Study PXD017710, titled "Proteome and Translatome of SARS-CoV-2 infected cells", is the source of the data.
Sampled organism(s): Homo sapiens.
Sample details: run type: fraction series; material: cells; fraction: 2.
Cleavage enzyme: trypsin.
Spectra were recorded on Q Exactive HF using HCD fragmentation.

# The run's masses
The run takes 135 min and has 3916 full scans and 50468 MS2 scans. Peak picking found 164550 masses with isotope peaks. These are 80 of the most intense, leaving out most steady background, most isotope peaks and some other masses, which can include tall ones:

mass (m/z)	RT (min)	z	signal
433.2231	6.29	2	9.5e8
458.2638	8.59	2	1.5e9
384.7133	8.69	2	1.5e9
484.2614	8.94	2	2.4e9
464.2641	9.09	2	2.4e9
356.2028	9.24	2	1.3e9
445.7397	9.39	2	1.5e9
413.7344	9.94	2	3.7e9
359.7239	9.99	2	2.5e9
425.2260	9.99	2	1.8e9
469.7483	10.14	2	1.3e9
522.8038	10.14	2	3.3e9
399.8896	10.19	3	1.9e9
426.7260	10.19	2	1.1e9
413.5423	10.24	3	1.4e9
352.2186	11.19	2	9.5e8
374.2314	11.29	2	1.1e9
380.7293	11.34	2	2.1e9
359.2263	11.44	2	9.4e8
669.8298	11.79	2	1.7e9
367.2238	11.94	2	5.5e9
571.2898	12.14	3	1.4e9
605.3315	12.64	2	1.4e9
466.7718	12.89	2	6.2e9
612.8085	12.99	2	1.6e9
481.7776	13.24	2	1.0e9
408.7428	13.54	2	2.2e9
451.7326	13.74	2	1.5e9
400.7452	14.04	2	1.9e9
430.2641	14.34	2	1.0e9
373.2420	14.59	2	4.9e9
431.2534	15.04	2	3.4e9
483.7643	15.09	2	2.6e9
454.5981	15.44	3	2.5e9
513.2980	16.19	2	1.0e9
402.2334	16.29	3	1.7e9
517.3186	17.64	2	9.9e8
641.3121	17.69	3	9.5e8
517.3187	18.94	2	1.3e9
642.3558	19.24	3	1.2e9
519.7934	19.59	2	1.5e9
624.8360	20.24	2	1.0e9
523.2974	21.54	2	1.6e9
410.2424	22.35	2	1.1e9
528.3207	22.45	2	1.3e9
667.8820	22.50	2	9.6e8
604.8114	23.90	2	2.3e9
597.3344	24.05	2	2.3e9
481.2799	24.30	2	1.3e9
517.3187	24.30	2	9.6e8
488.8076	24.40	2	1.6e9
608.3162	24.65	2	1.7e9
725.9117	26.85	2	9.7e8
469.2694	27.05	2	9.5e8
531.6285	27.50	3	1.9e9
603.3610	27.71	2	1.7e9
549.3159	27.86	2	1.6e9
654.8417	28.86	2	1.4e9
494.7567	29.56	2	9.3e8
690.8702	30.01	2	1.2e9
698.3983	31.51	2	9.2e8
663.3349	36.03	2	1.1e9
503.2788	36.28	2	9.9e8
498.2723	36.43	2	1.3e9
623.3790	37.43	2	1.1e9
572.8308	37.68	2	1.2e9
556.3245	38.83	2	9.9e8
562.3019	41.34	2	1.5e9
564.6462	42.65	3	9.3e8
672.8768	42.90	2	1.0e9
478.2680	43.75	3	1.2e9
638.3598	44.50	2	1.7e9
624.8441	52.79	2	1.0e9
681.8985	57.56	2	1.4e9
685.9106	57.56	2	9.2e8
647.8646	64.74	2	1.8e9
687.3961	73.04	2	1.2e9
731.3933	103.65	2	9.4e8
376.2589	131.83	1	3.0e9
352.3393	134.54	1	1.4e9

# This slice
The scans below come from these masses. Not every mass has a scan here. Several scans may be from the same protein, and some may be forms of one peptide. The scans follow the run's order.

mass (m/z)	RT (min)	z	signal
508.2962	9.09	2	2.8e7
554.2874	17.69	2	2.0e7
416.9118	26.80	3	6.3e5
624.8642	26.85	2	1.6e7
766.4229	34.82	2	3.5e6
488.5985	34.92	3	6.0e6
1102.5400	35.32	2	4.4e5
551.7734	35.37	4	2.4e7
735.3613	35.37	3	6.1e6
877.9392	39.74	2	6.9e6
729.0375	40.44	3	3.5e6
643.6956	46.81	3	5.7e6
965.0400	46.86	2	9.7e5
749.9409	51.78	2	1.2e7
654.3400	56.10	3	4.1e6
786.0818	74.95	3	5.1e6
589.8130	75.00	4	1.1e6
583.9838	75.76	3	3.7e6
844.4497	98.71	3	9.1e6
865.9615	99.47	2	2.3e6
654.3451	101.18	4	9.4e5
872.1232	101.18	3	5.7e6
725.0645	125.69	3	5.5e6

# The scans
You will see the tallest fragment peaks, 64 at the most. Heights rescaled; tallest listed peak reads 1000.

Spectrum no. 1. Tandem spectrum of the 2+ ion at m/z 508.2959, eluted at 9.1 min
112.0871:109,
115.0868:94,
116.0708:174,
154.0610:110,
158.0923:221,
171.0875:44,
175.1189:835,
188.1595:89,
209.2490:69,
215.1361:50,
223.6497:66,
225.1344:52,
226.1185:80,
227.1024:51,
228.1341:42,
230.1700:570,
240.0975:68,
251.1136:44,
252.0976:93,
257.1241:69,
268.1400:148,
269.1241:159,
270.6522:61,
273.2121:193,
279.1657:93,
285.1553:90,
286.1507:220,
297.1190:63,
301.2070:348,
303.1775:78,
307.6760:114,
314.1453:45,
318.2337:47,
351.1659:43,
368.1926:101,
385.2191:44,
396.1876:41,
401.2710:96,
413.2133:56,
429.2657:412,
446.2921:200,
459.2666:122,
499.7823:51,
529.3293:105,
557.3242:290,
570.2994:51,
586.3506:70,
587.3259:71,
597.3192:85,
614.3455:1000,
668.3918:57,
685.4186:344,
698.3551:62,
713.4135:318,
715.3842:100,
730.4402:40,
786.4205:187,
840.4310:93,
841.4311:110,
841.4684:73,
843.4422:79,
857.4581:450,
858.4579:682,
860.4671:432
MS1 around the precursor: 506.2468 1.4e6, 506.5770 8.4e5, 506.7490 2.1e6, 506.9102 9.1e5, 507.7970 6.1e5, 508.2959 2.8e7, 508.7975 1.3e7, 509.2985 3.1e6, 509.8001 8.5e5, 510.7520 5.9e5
Best candidate: (tmt)-AQQGVQR
Certainty: high, 99%
Protein: Mitotic interactor and substrate of PLK1 (MISP, Q8IVT2)
Explained peaks: 112.0871 [immonium R-NH3], 158.0923 [y1-NH3], 175.1189 [y1], 228.1341 [int(VQ)], 230.1700 [cleaved tag], 257.1241 [int(QQ)], 273.2121 [a1], 285.1553 [int(QGV)], 286.1507 [y2-NH3], 301.2070 [b1], 303.1775 [y2], 314.1453 [int(QQG)], 385.2191 [y3-NH3], 401.2710 [a2], 413.2133 [int(QQGV)], 429.2657 [b2], 459.2666 [y4], 499.7823 [precursor-NH3++], 529.3293 [a3], 557.3242 [b3], 570.2994 [y5-NH3], 586.3506 [a4], 587.3259 [y5], 597.3192 [b4-NH3], 614.3455 [b4], 685.4186 [a5], 698.3551 [y6-NH3], 713.4135 [b5], 715.3842 [y6], 841.4684 [b6]

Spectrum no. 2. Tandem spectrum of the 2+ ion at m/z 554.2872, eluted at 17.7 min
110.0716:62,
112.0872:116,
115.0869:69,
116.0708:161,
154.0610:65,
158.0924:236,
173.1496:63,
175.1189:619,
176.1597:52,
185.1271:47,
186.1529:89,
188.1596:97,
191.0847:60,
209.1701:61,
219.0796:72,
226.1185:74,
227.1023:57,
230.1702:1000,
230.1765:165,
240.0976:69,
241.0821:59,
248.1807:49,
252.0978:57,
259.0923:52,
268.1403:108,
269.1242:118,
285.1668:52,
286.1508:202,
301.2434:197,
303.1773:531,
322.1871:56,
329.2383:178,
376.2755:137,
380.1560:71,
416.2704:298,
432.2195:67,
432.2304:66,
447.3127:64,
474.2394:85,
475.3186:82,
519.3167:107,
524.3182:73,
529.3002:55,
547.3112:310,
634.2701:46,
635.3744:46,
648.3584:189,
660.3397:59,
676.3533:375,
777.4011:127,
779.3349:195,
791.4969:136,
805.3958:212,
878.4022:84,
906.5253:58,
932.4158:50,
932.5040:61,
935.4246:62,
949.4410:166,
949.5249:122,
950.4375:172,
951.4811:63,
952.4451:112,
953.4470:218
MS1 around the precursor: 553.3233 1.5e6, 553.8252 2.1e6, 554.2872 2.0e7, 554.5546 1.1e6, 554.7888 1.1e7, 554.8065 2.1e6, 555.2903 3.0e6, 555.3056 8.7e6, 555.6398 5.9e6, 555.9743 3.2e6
Best candidate: (tmt)-VSMEEQR
Certainty: high, 99%
Protein: 26S proteasome non-ATPase regulatory subunit 4 (PSMD4, P55036)
Explained peaks: 112.0872 [immonium R-NH3], 158.0924 [y1-NH3], 175.1189 [y1], 191.0847 [int(SM-CO)], 219.0796 [int(SM)], 230.1702 [cleaved tag], 241.0821 [int(EE-H2O)], 259.0923 [int(EE)], 285.1668 [y2-H2O], 286.1508 [y2-NH3], 301.2434 [a1], 303.1773 [y2], 329.2383 [b1], 416.2704 [b2], 432.2195 [y3], 519.3167 [a3], 529.3002 [b3-H2O], 547.3112 [b3], 648.3584 [a4], 676.3533 [b4], 777.4011 [a5], 779.3349 [y6], 805.3958 [b5]

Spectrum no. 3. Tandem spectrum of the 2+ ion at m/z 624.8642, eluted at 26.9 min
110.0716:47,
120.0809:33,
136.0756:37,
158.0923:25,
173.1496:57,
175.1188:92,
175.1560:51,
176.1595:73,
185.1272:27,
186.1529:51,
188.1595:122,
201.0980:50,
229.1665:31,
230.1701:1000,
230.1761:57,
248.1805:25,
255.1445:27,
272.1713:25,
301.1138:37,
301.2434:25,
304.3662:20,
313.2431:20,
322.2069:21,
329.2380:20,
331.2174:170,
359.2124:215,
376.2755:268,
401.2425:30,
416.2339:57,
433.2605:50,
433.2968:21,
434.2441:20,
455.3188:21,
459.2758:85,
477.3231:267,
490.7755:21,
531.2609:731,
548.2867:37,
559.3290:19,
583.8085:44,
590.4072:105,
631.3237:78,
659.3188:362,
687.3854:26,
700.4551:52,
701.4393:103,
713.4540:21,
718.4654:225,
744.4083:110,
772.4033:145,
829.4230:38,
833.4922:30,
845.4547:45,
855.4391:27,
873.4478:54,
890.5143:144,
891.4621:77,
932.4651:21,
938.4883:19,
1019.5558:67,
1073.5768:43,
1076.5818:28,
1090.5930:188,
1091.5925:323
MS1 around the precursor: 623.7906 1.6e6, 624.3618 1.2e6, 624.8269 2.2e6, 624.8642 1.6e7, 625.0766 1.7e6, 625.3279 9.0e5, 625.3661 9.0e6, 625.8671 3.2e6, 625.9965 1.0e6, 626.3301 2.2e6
Best candidate: (tmt)-EGDQLTK(tmt)
Certainty: high, 99%
Protein: Acyl-coenzyme A thioesterase 11 (ACOT11, Q8WXI4)
Explained peaks: 230.1701 [cleaved tag], 301.1138 [int(GDQ)], 331.2174 [a1], 359.2124 [b1], 376.2755 [y1], 416.2339 [b2], 477.3231 [y2], 531.2609 [b3], 590.4072 [y3], 631.3237 [a4], 659.3188 [b4], 700.4551 [y4-H2O], 701.4393 [y4-NH3], 718.4654 [y4], 744.4083 [a5], 772.4033 [b5], 833.4922 [y5], 845.4547 [a6], 855.4391 [b6-H2O], 873.4478 [b6], 890.5143 [y6]

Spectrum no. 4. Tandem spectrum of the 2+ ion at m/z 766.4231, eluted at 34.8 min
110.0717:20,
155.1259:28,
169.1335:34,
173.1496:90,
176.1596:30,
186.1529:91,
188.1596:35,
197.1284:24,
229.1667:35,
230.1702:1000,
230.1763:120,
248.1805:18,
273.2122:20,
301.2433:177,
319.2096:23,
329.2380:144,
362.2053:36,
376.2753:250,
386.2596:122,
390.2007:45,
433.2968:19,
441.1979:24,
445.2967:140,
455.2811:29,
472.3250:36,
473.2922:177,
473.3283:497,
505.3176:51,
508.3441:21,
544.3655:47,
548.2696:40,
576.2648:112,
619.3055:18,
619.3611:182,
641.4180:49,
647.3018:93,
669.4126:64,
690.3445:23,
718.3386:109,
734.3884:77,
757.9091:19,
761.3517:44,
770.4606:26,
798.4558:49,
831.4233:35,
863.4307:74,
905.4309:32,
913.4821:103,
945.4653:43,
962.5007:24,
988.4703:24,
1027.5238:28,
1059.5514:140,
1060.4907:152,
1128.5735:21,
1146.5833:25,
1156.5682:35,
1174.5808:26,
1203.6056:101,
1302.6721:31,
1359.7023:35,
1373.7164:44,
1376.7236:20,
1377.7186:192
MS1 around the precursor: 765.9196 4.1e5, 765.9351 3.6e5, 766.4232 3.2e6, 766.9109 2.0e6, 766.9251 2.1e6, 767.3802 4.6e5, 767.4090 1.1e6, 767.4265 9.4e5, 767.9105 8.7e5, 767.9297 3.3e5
Best candidate: (tmt)-VGSPVEDNEK(tmt)
Certainty: high, 99%
Protein: 26S proteasome non-ATPase regulatory subunit 4 (PSMD4, P55036)
Explained peaks: 230.1702 [cleaved tag], 301.2433 [a1], 329.2380 [b1], 376.2753 [y1], 386.2596 [b2], 441.1979 [int(PVED)], 445.2967 [a3], 455.2811 [b3-H2O], 473.2922 [b3], 505.3176 [y2], 619.3611 [y3], 641.4180 [a5], 669.4126 [b5], 734.3884 [y4], 757.9091 [precursor-NH3++], 770.4606 [a6], 798.4558 [b6], 863.4307 [y5], 913.4821 [b7], 945.4653 [y6-NH3], 962.5007 [y6], 1027.5238 [b8], 1059.5514 [y7], 1128.5735 [y8-H2O], 1146.5833 [y8], 1156.5682 [b9], 1203.6056 [y9]

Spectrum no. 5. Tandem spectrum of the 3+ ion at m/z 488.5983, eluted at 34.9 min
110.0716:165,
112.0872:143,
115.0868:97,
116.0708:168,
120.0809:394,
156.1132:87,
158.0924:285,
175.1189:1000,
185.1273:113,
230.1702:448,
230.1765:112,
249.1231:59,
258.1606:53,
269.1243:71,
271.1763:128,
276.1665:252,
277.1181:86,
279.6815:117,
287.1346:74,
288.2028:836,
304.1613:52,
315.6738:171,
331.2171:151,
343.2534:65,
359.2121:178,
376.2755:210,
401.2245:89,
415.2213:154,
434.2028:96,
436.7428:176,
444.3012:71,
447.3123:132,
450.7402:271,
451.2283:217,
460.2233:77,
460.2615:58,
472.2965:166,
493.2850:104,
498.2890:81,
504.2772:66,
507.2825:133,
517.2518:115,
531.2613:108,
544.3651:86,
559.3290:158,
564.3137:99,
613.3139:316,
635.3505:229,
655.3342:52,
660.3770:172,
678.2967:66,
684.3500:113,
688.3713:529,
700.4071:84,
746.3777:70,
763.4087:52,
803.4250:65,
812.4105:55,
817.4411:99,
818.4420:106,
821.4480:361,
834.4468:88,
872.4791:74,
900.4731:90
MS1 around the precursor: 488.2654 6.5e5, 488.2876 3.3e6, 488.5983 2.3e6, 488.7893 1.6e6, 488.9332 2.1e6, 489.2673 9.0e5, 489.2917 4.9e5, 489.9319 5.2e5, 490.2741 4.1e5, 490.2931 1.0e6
Best candidate: (tmt)-ERDAQAIFER
Certainty: high, 99%
Protein: E3 ubiquitin-protein ligase RNF113A (RNF113A, O15541)
Explained peaks: 112.0872 [immonium R-NH3], 120.0809 [immonium F], 158.0924 [y1-NH3], 175.1189 [y1], 185.1273 [int(AI)], 230.1702 [cleaved tag], 249.1231 [int(FE-CO)], 258.1606 [b2++], 277.1181 [int(FE)], 287.1346 [y2-NH3], 304.1613 [y2], 315.6738 [b3++], 331.2171 [a1], 359.2121 [b1], 415.2213 [b5++], 434.2028 [y3-NH3], 450.7402 [b6++], 451.2283 [y3], 498.2890 [b2-NH3], 507.2825 [b7++], 564.3137 [y4], 613.3139 [b3-NH3], 635.3505 [y5], 684.3500 [b4-NH3], 746.3777 [y6-NH3], 763.4087 [y6], 812.4105 [b5-NH3], 834.4468 [y7], 872.4791 [a6], 900.4731 [b6]

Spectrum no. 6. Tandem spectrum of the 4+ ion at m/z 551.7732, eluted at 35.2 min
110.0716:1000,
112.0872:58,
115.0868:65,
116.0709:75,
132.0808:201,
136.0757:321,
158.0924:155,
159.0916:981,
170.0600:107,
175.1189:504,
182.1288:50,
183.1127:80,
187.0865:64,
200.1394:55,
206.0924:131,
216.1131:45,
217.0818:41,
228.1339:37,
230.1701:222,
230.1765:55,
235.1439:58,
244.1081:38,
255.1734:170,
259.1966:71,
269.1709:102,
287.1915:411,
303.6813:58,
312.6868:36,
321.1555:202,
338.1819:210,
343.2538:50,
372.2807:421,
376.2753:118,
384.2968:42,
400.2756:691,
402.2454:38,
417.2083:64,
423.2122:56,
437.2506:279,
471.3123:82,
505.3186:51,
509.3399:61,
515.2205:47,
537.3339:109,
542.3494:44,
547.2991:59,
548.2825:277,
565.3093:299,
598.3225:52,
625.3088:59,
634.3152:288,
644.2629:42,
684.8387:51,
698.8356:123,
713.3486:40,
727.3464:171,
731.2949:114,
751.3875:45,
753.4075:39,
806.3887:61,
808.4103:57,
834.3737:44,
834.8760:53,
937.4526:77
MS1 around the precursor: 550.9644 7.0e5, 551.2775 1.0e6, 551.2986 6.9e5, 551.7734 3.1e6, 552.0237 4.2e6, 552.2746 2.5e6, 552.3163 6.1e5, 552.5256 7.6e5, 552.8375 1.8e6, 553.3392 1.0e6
Best candidate: (tmt)-GLHSENREDEGWQVYR
Certainty: high, 99%
Protein: Mitotic interactor and substrate of PLK1 (MISP, Q8IVT2)
Explained peaks: 110.0716 [immonium H], 112.0872 [immonium R-NH3], 136.0757 [immonium Y], 158.0924 [y1-NH3], 159.0916 [immonium W], 175.1189 [y1], 200.1394 [int(QV-CO)], 216.1131 [int(GW-CO)], 217.0818 [int(SE)], 228.1339 [int(QV)], 230.1701 [cleaved tag], 244.1081 [int(GW)], 259.1966 [a1], 269.1709 [b3++], 287.1915 [b1], 303.6813 [b4-H2O++], 312.6868 [b4++], 321.1555 [y2-NH3], 338.1819 [y2], 372.2807 [a2], 400.2756 [b2], 423.2122 [b9+++], 437.2506 [y3], 509.3399 [a3], 515.2205 [int(NRED)], 537.3339 [b3], 547.2991 [y4-H2O], 548.2825 [y4-NH3], 565.3093 [y4], 625.3088 [b9-H2O++], 634.3152 [b9++], 698.8356 [b10++], 727.3464 [b11++], 751.3875 [y5], 753.4075 [b5], 808.4103 [y6], 834.3737 [y13++], 834.8760 [y13++ 13C], 937.4526 [y7]

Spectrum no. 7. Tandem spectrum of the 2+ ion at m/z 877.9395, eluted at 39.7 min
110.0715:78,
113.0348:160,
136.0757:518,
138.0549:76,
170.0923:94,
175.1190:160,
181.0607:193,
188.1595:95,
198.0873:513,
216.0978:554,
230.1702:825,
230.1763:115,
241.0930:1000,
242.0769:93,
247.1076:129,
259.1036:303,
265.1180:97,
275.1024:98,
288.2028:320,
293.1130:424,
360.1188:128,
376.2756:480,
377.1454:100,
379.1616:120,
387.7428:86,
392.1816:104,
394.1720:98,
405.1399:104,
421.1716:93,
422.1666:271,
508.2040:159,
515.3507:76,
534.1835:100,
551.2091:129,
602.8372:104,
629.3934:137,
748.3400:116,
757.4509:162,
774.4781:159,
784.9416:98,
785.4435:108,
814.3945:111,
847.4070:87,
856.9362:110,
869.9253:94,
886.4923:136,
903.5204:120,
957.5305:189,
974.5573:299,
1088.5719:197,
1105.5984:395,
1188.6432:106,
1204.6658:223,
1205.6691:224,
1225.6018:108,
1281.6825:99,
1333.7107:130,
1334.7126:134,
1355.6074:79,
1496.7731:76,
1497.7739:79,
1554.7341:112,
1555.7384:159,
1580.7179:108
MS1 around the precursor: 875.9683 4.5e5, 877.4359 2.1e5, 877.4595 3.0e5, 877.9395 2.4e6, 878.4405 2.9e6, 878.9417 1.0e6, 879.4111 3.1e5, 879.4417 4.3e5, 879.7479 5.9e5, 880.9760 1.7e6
Best candidate: unknown

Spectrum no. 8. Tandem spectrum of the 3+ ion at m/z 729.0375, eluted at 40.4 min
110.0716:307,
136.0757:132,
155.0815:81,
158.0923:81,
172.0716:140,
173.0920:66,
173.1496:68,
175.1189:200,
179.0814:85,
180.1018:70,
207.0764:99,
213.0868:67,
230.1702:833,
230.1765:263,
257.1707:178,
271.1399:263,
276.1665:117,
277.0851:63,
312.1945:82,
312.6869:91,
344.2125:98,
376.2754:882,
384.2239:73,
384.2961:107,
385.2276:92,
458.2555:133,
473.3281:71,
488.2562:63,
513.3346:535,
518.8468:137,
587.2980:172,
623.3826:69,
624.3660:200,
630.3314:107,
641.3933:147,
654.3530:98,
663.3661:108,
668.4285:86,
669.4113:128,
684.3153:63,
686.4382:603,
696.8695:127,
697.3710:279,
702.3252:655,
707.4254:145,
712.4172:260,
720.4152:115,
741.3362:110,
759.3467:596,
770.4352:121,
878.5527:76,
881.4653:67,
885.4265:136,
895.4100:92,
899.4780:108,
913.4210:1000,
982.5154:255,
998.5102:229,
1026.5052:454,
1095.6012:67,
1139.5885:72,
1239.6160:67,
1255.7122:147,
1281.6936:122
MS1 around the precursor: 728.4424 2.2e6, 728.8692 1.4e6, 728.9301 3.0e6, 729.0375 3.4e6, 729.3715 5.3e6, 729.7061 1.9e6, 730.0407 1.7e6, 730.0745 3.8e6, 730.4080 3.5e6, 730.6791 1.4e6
Best candidate: (tmt)-NNEDGPGLIM(ox)EEQHK(tmt)
Certainty: high, 99%
Protein: tRNA N(3)-cytidine methyltransferase METTL2B (METTL2B, Q6P1Q9) (or a close relative)
Explained peaks: 110.0716 [immonium H], 155.0815 [int(GP)], 230.1702 [cleaved tag], 257.1707 [y2++], 277.0851 [int(M(ox)E)], 312.6869 [y3-NH3++], 344.2125 [b1], 376.2754 [y1], 458.2555 [b2], 513.3346 [y2], 587.2980 [b3], 623.3826 [y3-H2O], 624.3660 [y3-NH3], 641.3933 [y3], 684.3153 [b4-H2O], 702.3252 [b4], 741.3362 [b5-H2O], 759.3467 [b5], 770.4352 [y4], 881.4653 [y5-H2O], 885.4265 [a7], 895.4100 [b7-H2O], 899.4780 [y5], 913.4210 [b7], 982.5154 [y6-CH4SO], 998.5102 [a8], 1026.5052 [b8], 1095.6012 [y7-CH4SO], 1139.5885 [b9]

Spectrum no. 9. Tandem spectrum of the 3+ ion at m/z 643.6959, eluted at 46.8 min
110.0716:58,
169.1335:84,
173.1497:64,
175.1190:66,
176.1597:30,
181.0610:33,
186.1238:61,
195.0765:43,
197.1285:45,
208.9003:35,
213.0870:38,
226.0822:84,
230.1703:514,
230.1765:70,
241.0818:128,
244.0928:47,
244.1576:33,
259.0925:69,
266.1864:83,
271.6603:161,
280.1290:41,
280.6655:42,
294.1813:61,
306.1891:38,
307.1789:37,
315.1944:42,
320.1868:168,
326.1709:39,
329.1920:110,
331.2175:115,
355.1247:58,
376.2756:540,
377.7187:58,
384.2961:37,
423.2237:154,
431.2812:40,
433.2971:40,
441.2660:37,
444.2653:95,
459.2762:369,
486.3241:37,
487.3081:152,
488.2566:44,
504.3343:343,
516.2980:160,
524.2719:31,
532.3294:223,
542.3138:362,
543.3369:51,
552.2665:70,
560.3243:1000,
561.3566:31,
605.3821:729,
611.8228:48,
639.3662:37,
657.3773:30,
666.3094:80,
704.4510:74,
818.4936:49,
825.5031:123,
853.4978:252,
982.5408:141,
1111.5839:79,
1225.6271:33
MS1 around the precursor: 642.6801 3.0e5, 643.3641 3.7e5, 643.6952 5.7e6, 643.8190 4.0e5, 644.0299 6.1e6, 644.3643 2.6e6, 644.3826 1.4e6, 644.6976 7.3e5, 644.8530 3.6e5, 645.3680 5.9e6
Best candidate: (tmt)-TQTPPVEENVTQK(tmt)
Certainty: high, 99%
Protein: tRNA N(3)-cytidine methyltransferase METTL2B (METTL2B, Q6P1Q9)
Explained peaks: 169.1335 [int(PV-CO)], 197.1285 [int(PV)], 226.0822 [int(EN-H2O)], 230.1703 [cleaved tag], 241.0818 [int(EE-H2O)], 244.0928 [int(EN)], 244.1576 [y2-NH3++], 259.0925 [int(EE)], 294.1813 [int(PPV)], 326.1709 [int(PVE)], 331.2175 [b1], 376.2756 [y1], 423.2237 [int(PPVE)], 431.2812 [a2], 441.2660 [b2-H2O], 459.2762 [b2], 486.3241 [y2-H2O], 487.3081 [y2-NH3], 504.3343 [y2], 532.3294 [a3], 542.3138 [b3-H2O], 552.2665 [int(PPVEE)], 560.3243 [b3], 605.3821 [y3], 639.3662 [b4-H2O], 657.3773 [b4], 666.3094 [int(PPVEEN)], 704.4510 [y4], 818.4936 [y5], 825.5031 [a6], 853.4978 [b6], 982.5408 [b7], 1111.5839 [b8], 1225.6271 [b9]

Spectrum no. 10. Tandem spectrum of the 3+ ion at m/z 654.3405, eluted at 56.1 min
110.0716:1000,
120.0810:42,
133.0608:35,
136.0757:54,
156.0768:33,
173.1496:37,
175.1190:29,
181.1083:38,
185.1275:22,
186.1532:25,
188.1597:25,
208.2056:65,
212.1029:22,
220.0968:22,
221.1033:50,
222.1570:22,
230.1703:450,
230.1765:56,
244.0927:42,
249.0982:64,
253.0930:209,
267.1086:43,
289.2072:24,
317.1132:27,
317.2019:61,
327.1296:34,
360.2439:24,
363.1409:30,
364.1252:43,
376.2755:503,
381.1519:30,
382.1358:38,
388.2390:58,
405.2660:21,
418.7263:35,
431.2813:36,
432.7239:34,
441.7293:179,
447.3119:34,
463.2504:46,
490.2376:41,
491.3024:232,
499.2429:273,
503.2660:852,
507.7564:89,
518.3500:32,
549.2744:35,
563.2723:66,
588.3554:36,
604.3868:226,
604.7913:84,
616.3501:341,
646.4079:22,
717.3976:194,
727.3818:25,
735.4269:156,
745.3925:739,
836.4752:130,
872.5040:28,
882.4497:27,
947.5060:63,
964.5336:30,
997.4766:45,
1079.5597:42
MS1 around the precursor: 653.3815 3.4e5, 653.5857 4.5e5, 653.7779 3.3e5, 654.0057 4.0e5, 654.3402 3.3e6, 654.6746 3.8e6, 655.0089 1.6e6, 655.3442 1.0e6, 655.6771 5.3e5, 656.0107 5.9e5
Best candidate: (tmt)-SADLEHDQTMLDK(tmt)
Certainty: high, 99%
Protein: CLIP-associating protein 1 (CLASP1, Q7Z460)
Explained peaks: 110.0716 [immonium H], 230.1703 [cleaved tag], 244.0927 [int(DQ)], 249.0982 [int(EH-H2O)], 253.0930 [int(HD)], 267.1086 [int(EH)], 289.2072 [a1], 317.2019 [b1], 360.2439 [a2], 364.1252 [int(EHD-H2O)], 376.2755 [y1], 381.1519 [int(HDQ)], 382.1358 [int(EHD)], 388.2390 [b2], 432.7239 [b6-H2O++], 441.7293 [b6++], 490.2376 [b7-H2O++], 491.3024 [y2], 499.2429 [b7++], 503.2660 [b3], 563.2723 [b8++], 588.3554 [a4], 604.3868 [y3], 604.7913 [b9-H2O++], 616.3501 [b4], 717.3976 [a5], 727.3818 [b5-H2O], 735.4269 [y4], 745.3925 [b5], 836.4752 [y5], 882.4497 [b6], 947.5060 [y6-NH3], 964.5336 [y6], 997.4766 [b7], 1079.5597 [y7]

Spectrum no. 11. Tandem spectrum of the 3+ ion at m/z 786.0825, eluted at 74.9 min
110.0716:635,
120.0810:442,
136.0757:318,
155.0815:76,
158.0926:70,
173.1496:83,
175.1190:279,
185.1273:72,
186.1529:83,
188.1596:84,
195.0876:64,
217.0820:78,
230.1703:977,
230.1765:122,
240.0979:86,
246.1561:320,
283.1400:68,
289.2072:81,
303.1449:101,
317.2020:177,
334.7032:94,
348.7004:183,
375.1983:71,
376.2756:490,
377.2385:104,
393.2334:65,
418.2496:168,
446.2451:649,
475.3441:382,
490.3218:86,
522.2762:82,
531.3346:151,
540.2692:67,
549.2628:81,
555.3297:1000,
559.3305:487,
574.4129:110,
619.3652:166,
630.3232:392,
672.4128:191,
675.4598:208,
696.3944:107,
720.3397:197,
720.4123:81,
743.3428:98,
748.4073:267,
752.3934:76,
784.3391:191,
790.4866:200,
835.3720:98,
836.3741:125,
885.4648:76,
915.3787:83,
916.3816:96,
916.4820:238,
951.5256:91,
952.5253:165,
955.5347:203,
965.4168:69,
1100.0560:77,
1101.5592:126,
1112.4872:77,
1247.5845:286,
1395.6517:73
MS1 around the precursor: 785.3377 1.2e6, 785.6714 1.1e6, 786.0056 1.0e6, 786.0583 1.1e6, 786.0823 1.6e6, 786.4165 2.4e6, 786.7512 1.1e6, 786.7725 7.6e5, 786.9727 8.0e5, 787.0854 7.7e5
Best candidate: (tmt)-SEILDESEDYRDTVVK(tmt)
Certainty: high, 99%
Protein: Metal transporter CNNM3 (CNNM3, Q8NE01)
Explained peaks: 136.0757 [immonium Y], 217.0820 [int(ES)], 230.1703 [cleaved tag], 289.2072 [a1], 317.2020 [b1], 376.2756 [y1], 418.2496 [a2], 446.2451 [b2], 475.3441 [y2], 531.3346 [a3], 555.3297 [y7++], 559.3305 [b3], 574.4129 [y3], 672.4128 [b4], 675.4598 [y4], 790.4866 [y5], 916.4820 [b6], 1247.5845 [b9]

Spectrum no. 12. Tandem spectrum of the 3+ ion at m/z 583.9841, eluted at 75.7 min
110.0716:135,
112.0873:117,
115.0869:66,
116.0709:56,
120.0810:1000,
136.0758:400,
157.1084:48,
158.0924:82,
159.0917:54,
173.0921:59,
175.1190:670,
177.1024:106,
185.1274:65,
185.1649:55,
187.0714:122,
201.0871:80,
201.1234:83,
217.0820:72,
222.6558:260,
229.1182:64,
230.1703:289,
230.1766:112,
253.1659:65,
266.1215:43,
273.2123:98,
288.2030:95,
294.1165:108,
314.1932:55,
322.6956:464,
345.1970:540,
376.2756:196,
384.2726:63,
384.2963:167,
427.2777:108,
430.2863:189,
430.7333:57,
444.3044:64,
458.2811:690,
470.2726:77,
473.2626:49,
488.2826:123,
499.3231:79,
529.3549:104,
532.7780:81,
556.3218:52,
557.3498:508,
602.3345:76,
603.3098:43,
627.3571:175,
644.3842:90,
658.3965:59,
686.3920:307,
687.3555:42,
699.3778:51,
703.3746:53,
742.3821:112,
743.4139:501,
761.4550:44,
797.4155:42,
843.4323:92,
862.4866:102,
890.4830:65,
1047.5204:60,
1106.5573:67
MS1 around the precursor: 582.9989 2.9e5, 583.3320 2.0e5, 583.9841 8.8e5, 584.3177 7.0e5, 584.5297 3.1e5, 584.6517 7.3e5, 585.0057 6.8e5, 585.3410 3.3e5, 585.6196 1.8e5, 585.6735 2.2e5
Best candidate: (tmt)-DLVEGFTDAEIRR
Certainty: high, 99%
Protein: Chromodomain-helicase-DNA-binding protein 2 (CHD2, O14647)
Explained peaks: 112.0873 [immonium R-NH3], 120.0810 [immonium F], 157.1084 [y1-H2O], 158.0924 [y1-NH3], 173.0921 [int(AE-CO)], 175.1190 [y1], 187.0714 [int(EG)], 201.0871 [int(AE)], 201.1234 [int(VE-CO)], 217.0820 [int(TD)], 222.6558 [y3++], 229.1182 [int(VE)], 230.1703 [cleaved tag], 314.1932 [y2-NH3], 322.6956 [y5++], 345.1970 [b1], 427.2777 [y3-NH3], 430.2863 [a2], 430.7333 [y7++], 444.3044 [y3], 458.2811 [b2], 470.2726 [int(AEIR)], 529.3549 [a3], 532.7780 [y9++], 556.3218 [y4-NH3], 557.3498 [b3], 627.3571 [y5-NH3], 644.3842 [y5], 658.3965 [a4], 686.3920 [b4], 703.3746 [y12++], 742.3821 [y6-NH3], 743.4139 [b5], 843.4323 [y7-NH3], 862.4866 [a6], 890.4830 [b6], 1047.5204 [y9-NH3], 1106.5573 [b8]

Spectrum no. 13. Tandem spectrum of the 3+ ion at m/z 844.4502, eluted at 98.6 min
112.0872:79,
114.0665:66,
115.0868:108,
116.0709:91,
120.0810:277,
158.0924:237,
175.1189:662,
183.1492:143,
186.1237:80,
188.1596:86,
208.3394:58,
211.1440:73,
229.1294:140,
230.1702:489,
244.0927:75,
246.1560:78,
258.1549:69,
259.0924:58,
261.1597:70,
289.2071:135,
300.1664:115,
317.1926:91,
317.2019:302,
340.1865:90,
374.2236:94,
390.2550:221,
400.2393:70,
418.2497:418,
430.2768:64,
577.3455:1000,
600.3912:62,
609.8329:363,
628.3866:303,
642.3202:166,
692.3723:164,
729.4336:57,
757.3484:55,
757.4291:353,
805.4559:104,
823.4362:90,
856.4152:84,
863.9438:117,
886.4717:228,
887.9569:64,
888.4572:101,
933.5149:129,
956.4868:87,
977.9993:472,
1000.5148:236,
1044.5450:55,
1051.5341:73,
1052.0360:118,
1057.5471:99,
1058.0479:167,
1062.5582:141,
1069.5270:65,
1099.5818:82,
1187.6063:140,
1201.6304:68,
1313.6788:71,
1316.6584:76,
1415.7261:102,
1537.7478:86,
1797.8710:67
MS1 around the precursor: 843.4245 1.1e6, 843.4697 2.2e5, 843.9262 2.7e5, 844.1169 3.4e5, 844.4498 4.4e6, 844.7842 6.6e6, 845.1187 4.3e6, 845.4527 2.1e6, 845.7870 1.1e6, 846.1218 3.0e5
Best candidate: (tmt)-STPLEENVVDREQIDFLAAR
Certainty: high, 99%
Protein: Mitotic interactor and substrate of PLK1 (MISP, Q8IVT2)
Explained peaks: 112.0872 [immonium R-NH3], 120.0810 [immonium F], 158.0924 [y1-NH3], 175.1189 [y1], 183.1492 [int(PL-CO)], 211.1440 [int(PL)], 229.1294 [y2-NH3], 230.1702 [cleaved tag], 244.0927 [int(EN)], 246.1560 [y2], 259.0924 [int(EE)], 261.1597 [int(FL)], 289.2071 [a1], 300.1664 [y3-NH3], 317.1926 [y3], 317.2019 [b1], 340.1865 [int(PLE)], 390.2550 [a2], 400.2393 [b2-H2O], 418.2497 [b2], 430.2768 [y4], 577.3455 [y5], 600.3912 [a4], 609.8329 [y10++], 628.3866 [b4], 692.3723 [y6], 729.4336 [a5], 757.4291 [b5], 805.4559 [y7], 823.4362 [y14++], 863.9438 [b13++], 886.4717 [b6], 887.9569 [y15++], 888.4572 [y15++ 13C], 933.5149 [y8], 977.9993 [b15++], 1000.5148 [b7], 1044.5450 [y9-H2O], 1051.5341 [b16++], 1052.0360 [b16++ 13C], 1057.5471 [y18++], 1058.0479 [y18++ 13C], 1062.5582 [y9], 1099.5818 [b8], 1201.6304 [y10-NH3], 1313.6788 [b10], 1316.6584 [y11-NH3], 1415.7261 [y12-NH3]

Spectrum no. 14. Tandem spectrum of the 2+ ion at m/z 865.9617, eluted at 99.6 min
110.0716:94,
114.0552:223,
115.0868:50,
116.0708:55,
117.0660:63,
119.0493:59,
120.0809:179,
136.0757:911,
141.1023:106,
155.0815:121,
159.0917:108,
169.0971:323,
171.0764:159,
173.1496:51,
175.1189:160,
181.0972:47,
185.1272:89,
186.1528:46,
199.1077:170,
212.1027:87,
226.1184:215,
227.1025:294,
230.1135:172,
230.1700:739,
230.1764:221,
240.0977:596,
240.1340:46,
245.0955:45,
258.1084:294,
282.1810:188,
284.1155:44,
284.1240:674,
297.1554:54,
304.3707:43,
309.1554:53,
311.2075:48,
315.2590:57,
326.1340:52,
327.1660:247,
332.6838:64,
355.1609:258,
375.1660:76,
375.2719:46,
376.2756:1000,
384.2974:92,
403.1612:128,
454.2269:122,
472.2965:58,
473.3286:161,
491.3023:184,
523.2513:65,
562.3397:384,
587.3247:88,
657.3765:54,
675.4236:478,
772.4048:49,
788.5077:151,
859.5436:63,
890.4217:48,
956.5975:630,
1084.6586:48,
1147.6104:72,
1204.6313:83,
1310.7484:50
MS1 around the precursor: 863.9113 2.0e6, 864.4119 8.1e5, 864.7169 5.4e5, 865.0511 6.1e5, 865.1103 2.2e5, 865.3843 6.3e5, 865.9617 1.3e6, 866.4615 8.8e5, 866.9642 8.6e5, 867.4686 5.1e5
Best candidate: (ac)-AGSYPEGAPAILADK(tmt)
Certainty: high, 99%
Protein: tRNA N(3)-cytidine methyltransferase METTL2B (METTL2B, Q6P1Q9)
Explained peaks: 114.0552 [b1], 136.0757 [immonium Y], 141.1023 [int(AP-CO)], 169.0971 [int(AP)], 171.0764 [b2], 185.1272 [int(AI)], 199.1077 [int(PE-CO)], 226.1184 [int(GAP)], 227.1025 [int(PE)], 230.1135 [a3], 230.1700 [cleaved tag], 240.0977 [b3-H2O], 240.1340 [int(APA)], 258.1084 [b3], 282.1810 [int(PAI)], 284.1240 [int(PEG)], 297.1554 [int(GAPA)], 355.1609 [int(PEGA)], 376.2756 [y1], 403.1612 [b4-H2O], 491.3023 [y2], 523.2513 [int(PEGAPA)], 562.3397 [y3], 675.4236 [y4], 788.5077 [y5], 859.5436 [y6], 956.5975 [y7], 1084.6586 [y9], 1310.7484 [y11]

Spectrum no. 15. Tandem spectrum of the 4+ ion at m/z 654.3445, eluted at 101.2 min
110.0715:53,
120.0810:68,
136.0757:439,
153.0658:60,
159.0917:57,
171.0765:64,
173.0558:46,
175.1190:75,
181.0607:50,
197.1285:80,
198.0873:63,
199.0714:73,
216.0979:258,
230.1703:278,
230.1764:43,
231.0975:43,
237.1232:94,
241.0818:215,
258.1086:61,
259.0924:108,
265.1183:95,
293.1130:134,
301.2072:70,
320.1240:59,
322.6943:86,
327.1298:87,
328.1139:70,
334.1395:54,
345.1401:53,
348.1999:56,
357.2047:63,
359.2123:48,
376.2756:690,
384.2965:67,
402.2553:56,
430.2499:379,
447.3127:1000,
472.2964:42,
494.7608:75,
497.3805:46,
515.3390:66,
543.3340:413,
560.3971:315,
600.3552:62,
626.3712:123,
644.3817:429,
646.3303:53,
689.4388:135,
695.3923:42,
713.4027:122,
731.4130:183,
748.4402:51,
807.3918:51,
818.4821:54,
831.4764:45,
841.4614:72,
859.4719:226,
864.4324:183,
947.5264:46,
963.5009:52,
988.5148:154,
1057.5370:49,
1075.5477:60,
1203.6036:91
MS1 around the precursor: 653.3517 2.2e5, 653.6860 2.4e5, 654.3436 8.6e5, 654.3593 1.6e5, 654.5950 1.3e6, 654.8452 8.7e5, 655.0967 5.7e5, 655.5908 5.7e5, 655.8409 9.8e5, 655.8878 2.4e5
Best candidate: (tmt)-AELTSQESQISTYEEELAK(tmt)
Certainty: high, 99%
Protein: Epidermal growth factor receptor substrate 15 (EPS15, P42566)
Explained peaks: 136.0757 [immonium Y], 198.0873 [int(SQ-H2O)], 216.0979 [int(SQ)], 230.1703 [cleaved tag], 231.0975 [int(EE-CO)], 237.1232 [int(TY-CO)], 241.0818 [int(EE-H2O)], 258.1086 [int(QE)], 259.0924 [int(EE)], 265.1183 [int(TY)], 293.1130 [int(YE)], 301.2072 [b1], 327.1298 [int(SQE-H2O)], 345.1401 [int(SQE)], 376.2756 [y1], 402.2553 [a2], 430.2499 [b2], 447.3127 [y2], 515.3390 [a3], 543.3340 [b3], 560.3971 [y3], 626.3712 [b4-H2O], 644.3817 [b4], 689.4388 [y4], 713.4027 [b5-H2O], 731.4130 [b5], 818.4821 [y5], 831.4764 [a6], 841.4614 [b6-H2O], 859.4719 [b6], 947.5264 [y6], 988.5148 [b7], 1057.5370 [b8-H2O], 1075.5477 [b8], 1203.6036 [b9]

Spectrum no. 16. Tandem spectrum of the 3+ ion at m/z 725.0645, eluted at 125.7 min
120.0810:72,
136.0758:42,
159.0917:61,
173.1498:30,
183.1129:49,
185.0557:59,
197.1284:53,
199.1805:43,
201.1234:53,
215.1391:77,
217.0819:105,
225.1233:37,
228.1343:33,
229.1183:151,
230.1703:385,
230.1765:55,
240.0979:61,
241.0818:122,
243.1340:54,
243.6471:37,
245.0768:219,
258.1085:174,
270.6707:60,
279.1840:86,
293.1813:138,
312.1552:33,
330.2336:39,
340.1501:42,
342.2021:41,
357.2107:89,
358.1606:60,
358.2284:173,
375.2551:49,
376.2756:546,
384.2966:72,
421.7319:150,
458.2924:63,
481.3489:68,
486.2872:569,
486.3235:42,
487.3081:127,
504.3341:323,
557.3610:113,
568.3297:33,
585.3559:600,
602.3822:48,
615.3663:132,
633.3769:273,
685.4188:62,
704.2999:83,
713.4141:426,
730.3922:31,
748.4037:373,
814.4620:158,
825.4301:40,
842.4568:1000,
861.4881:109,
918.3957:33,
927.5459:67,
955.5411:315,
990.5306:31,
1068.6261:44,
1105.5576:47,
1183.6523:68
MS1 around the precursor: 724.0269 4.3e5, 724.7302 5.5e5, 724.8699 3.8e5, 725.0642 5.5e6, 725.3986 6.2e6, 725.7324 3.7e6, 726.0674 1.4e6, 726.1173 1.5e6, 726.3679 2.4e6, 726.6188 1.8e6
Best candidate: (tmt)-QQVQELLDELDEQK(tmt)
Certainty: high, 99%
Protein: Epidermal growth factor receptor substrate 15 (EPS15, P42566)
Explained peaks: 201.1234 [int(LD-CO)], 215.1391 [int(EL-CO)], 217.0819 [int(DE-CO)], 225.1233 [int(EL-H2O)], 228.1343 [int(QV)], 229.1183 [int(LD)], 230.1703 [cleaved tag], 240.0979 [int(QE-H2O)], 243.1340 [int(EL)], 245.0768 [int(DE)], 258.1085 [int(QE)], 330.2336 [a1], 340.1501 [int(LDE-H2O)], 342.2021 [int(LLD)], 358.1606 [int(LDE)], 358.2284 [b1], 376.2756 [y1], 458.2924 [a2], 486.2872 [b2], 486.3235 [y2-H2O], 487.3081 [y2-NH3], 504.3341 [y2], 557.3610 [a3], 568.3297 [b3-NH3], 585.3559 [b3], 615.3663 [y3-H2O], 633.3769 [y3], 685.4188 [a4], 713.4141 [b4], 730.3922 [y4-H2O], 748.4037 [y4], 814.4620 [a5], 825.4301 [b5-NH3], 842.4568 [b5], 861.4881 [y5], 927.5459 [a6], 955.5411 [b6], 990.5306 [y6], 1068.6261 [b7], 1105.5576 [y7], 1183.6523 [b8]

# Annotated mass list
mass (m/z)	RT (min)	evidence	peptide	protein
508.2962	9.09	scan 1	(tmt)-AQQGVQR	MISP
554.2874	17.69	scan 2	(tmt)-VSMEEQR	PSMD4
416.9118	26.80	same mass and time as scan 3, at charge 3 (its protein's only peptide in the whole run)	(tmt)-EGDQLTK(tmt)	ACOT11 (rests on one peptide)
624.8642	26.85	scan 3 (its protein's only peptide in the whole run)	(tmt)-EGDQLTK(tmt)	ACOT11 (rests on one peptide)
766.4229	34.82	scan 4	(tmt)-VGSPVEDNEK(tmt)	PSMD4
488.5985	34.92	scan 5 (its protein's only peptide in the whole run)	(tmt)-ERDAQAIFER	RNF113A (rests on one peptide)
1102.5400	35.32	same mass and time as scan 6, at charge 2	(tmt)-GLHSENREDEGWQVYR	MISP
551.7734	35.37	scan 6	(tmt)-GLHSENREDEGWQVYR	MISP
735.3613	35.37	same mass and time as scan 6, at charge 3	(tmt)-GLHSENREDEGWQVYR	MISP
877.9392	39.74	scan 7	not assigned	-
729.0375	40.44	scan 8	(tmt)-NNEDGPGLIM(ox)EEQHK(tmt)	METTL2B (or a close relative)
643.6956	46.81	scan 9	(tmt)-TQTPPVEENVTQK(tmt)	METTL2B
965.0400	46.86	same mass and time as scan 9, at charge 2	(tmt)-TQTPPVEENVTQK(tmt)	METTL2B
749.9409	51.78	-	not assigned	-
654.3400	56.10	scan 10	(tmt)-SADLEHDQTMLDK(tmt)	CLASP1
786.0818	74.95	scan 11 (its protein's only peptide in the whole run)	(tmt)-SEILDESEDYRDTVVK(tmt)	CNNM3 (rests on one peptide)
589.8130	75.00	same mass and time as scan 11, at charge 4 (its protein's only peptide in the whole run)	(tmt)-SEILDESEDYRDTVVK(tmt)	CNNM3 (rests on one peptide)
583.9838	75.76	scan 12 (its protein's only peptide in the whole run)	(tmt)-DLVEGFTDAEIRR	CHD2 (rests on one peptide)
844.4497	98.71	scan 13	(tmt)-STPLEENVVDREQIDFLAAR	MISP
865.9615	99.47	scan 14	(ac)-AGSYPEGAPAILADK(tmt)	METTL2B
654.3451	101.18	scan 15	(tmt)-AELTSQESQISTYEEELAK(tmt)	EPS15
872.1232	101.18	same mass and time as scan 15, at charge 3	(tmt)-AELTSQESQISTYEEELAK(tmt)	EPS15
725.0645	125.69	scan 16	(tmt)-QQVQELLDELDEQK(tmt)	EPS15

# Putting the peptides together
- Scans 1, 6 and 13: 3 peptides of Mitotic interactor and substrate of PLK1 (MISP, Q8IVT2). These scans cover residues 57-63, 81-96 and 178-197 of its 679 residues.
- Scans 2 and 4: 2 peptides of 26S proteasome non-ATPase regulatory subunit 4 (PSMD4, P55036). These scans cover residues 113-122 and 222-228 of its 377 residues.
- Scans 8, 9 and 14: 3 peptides of tRNA N(3)-cytidine methyltransferase METTL2B (METTL2B, Q6P1Q9). These scans cover residues 2-16, 128-142 and 152-164 of its 378 residues. 1 of the peptides could also come from a close relative.
- Scans 15 and 16: 2 peptides of Epidermal growth factor receptor substrate 15 (EPS15, P42566). These scans cover residues 392-405 and 431-449 of its 896 residues.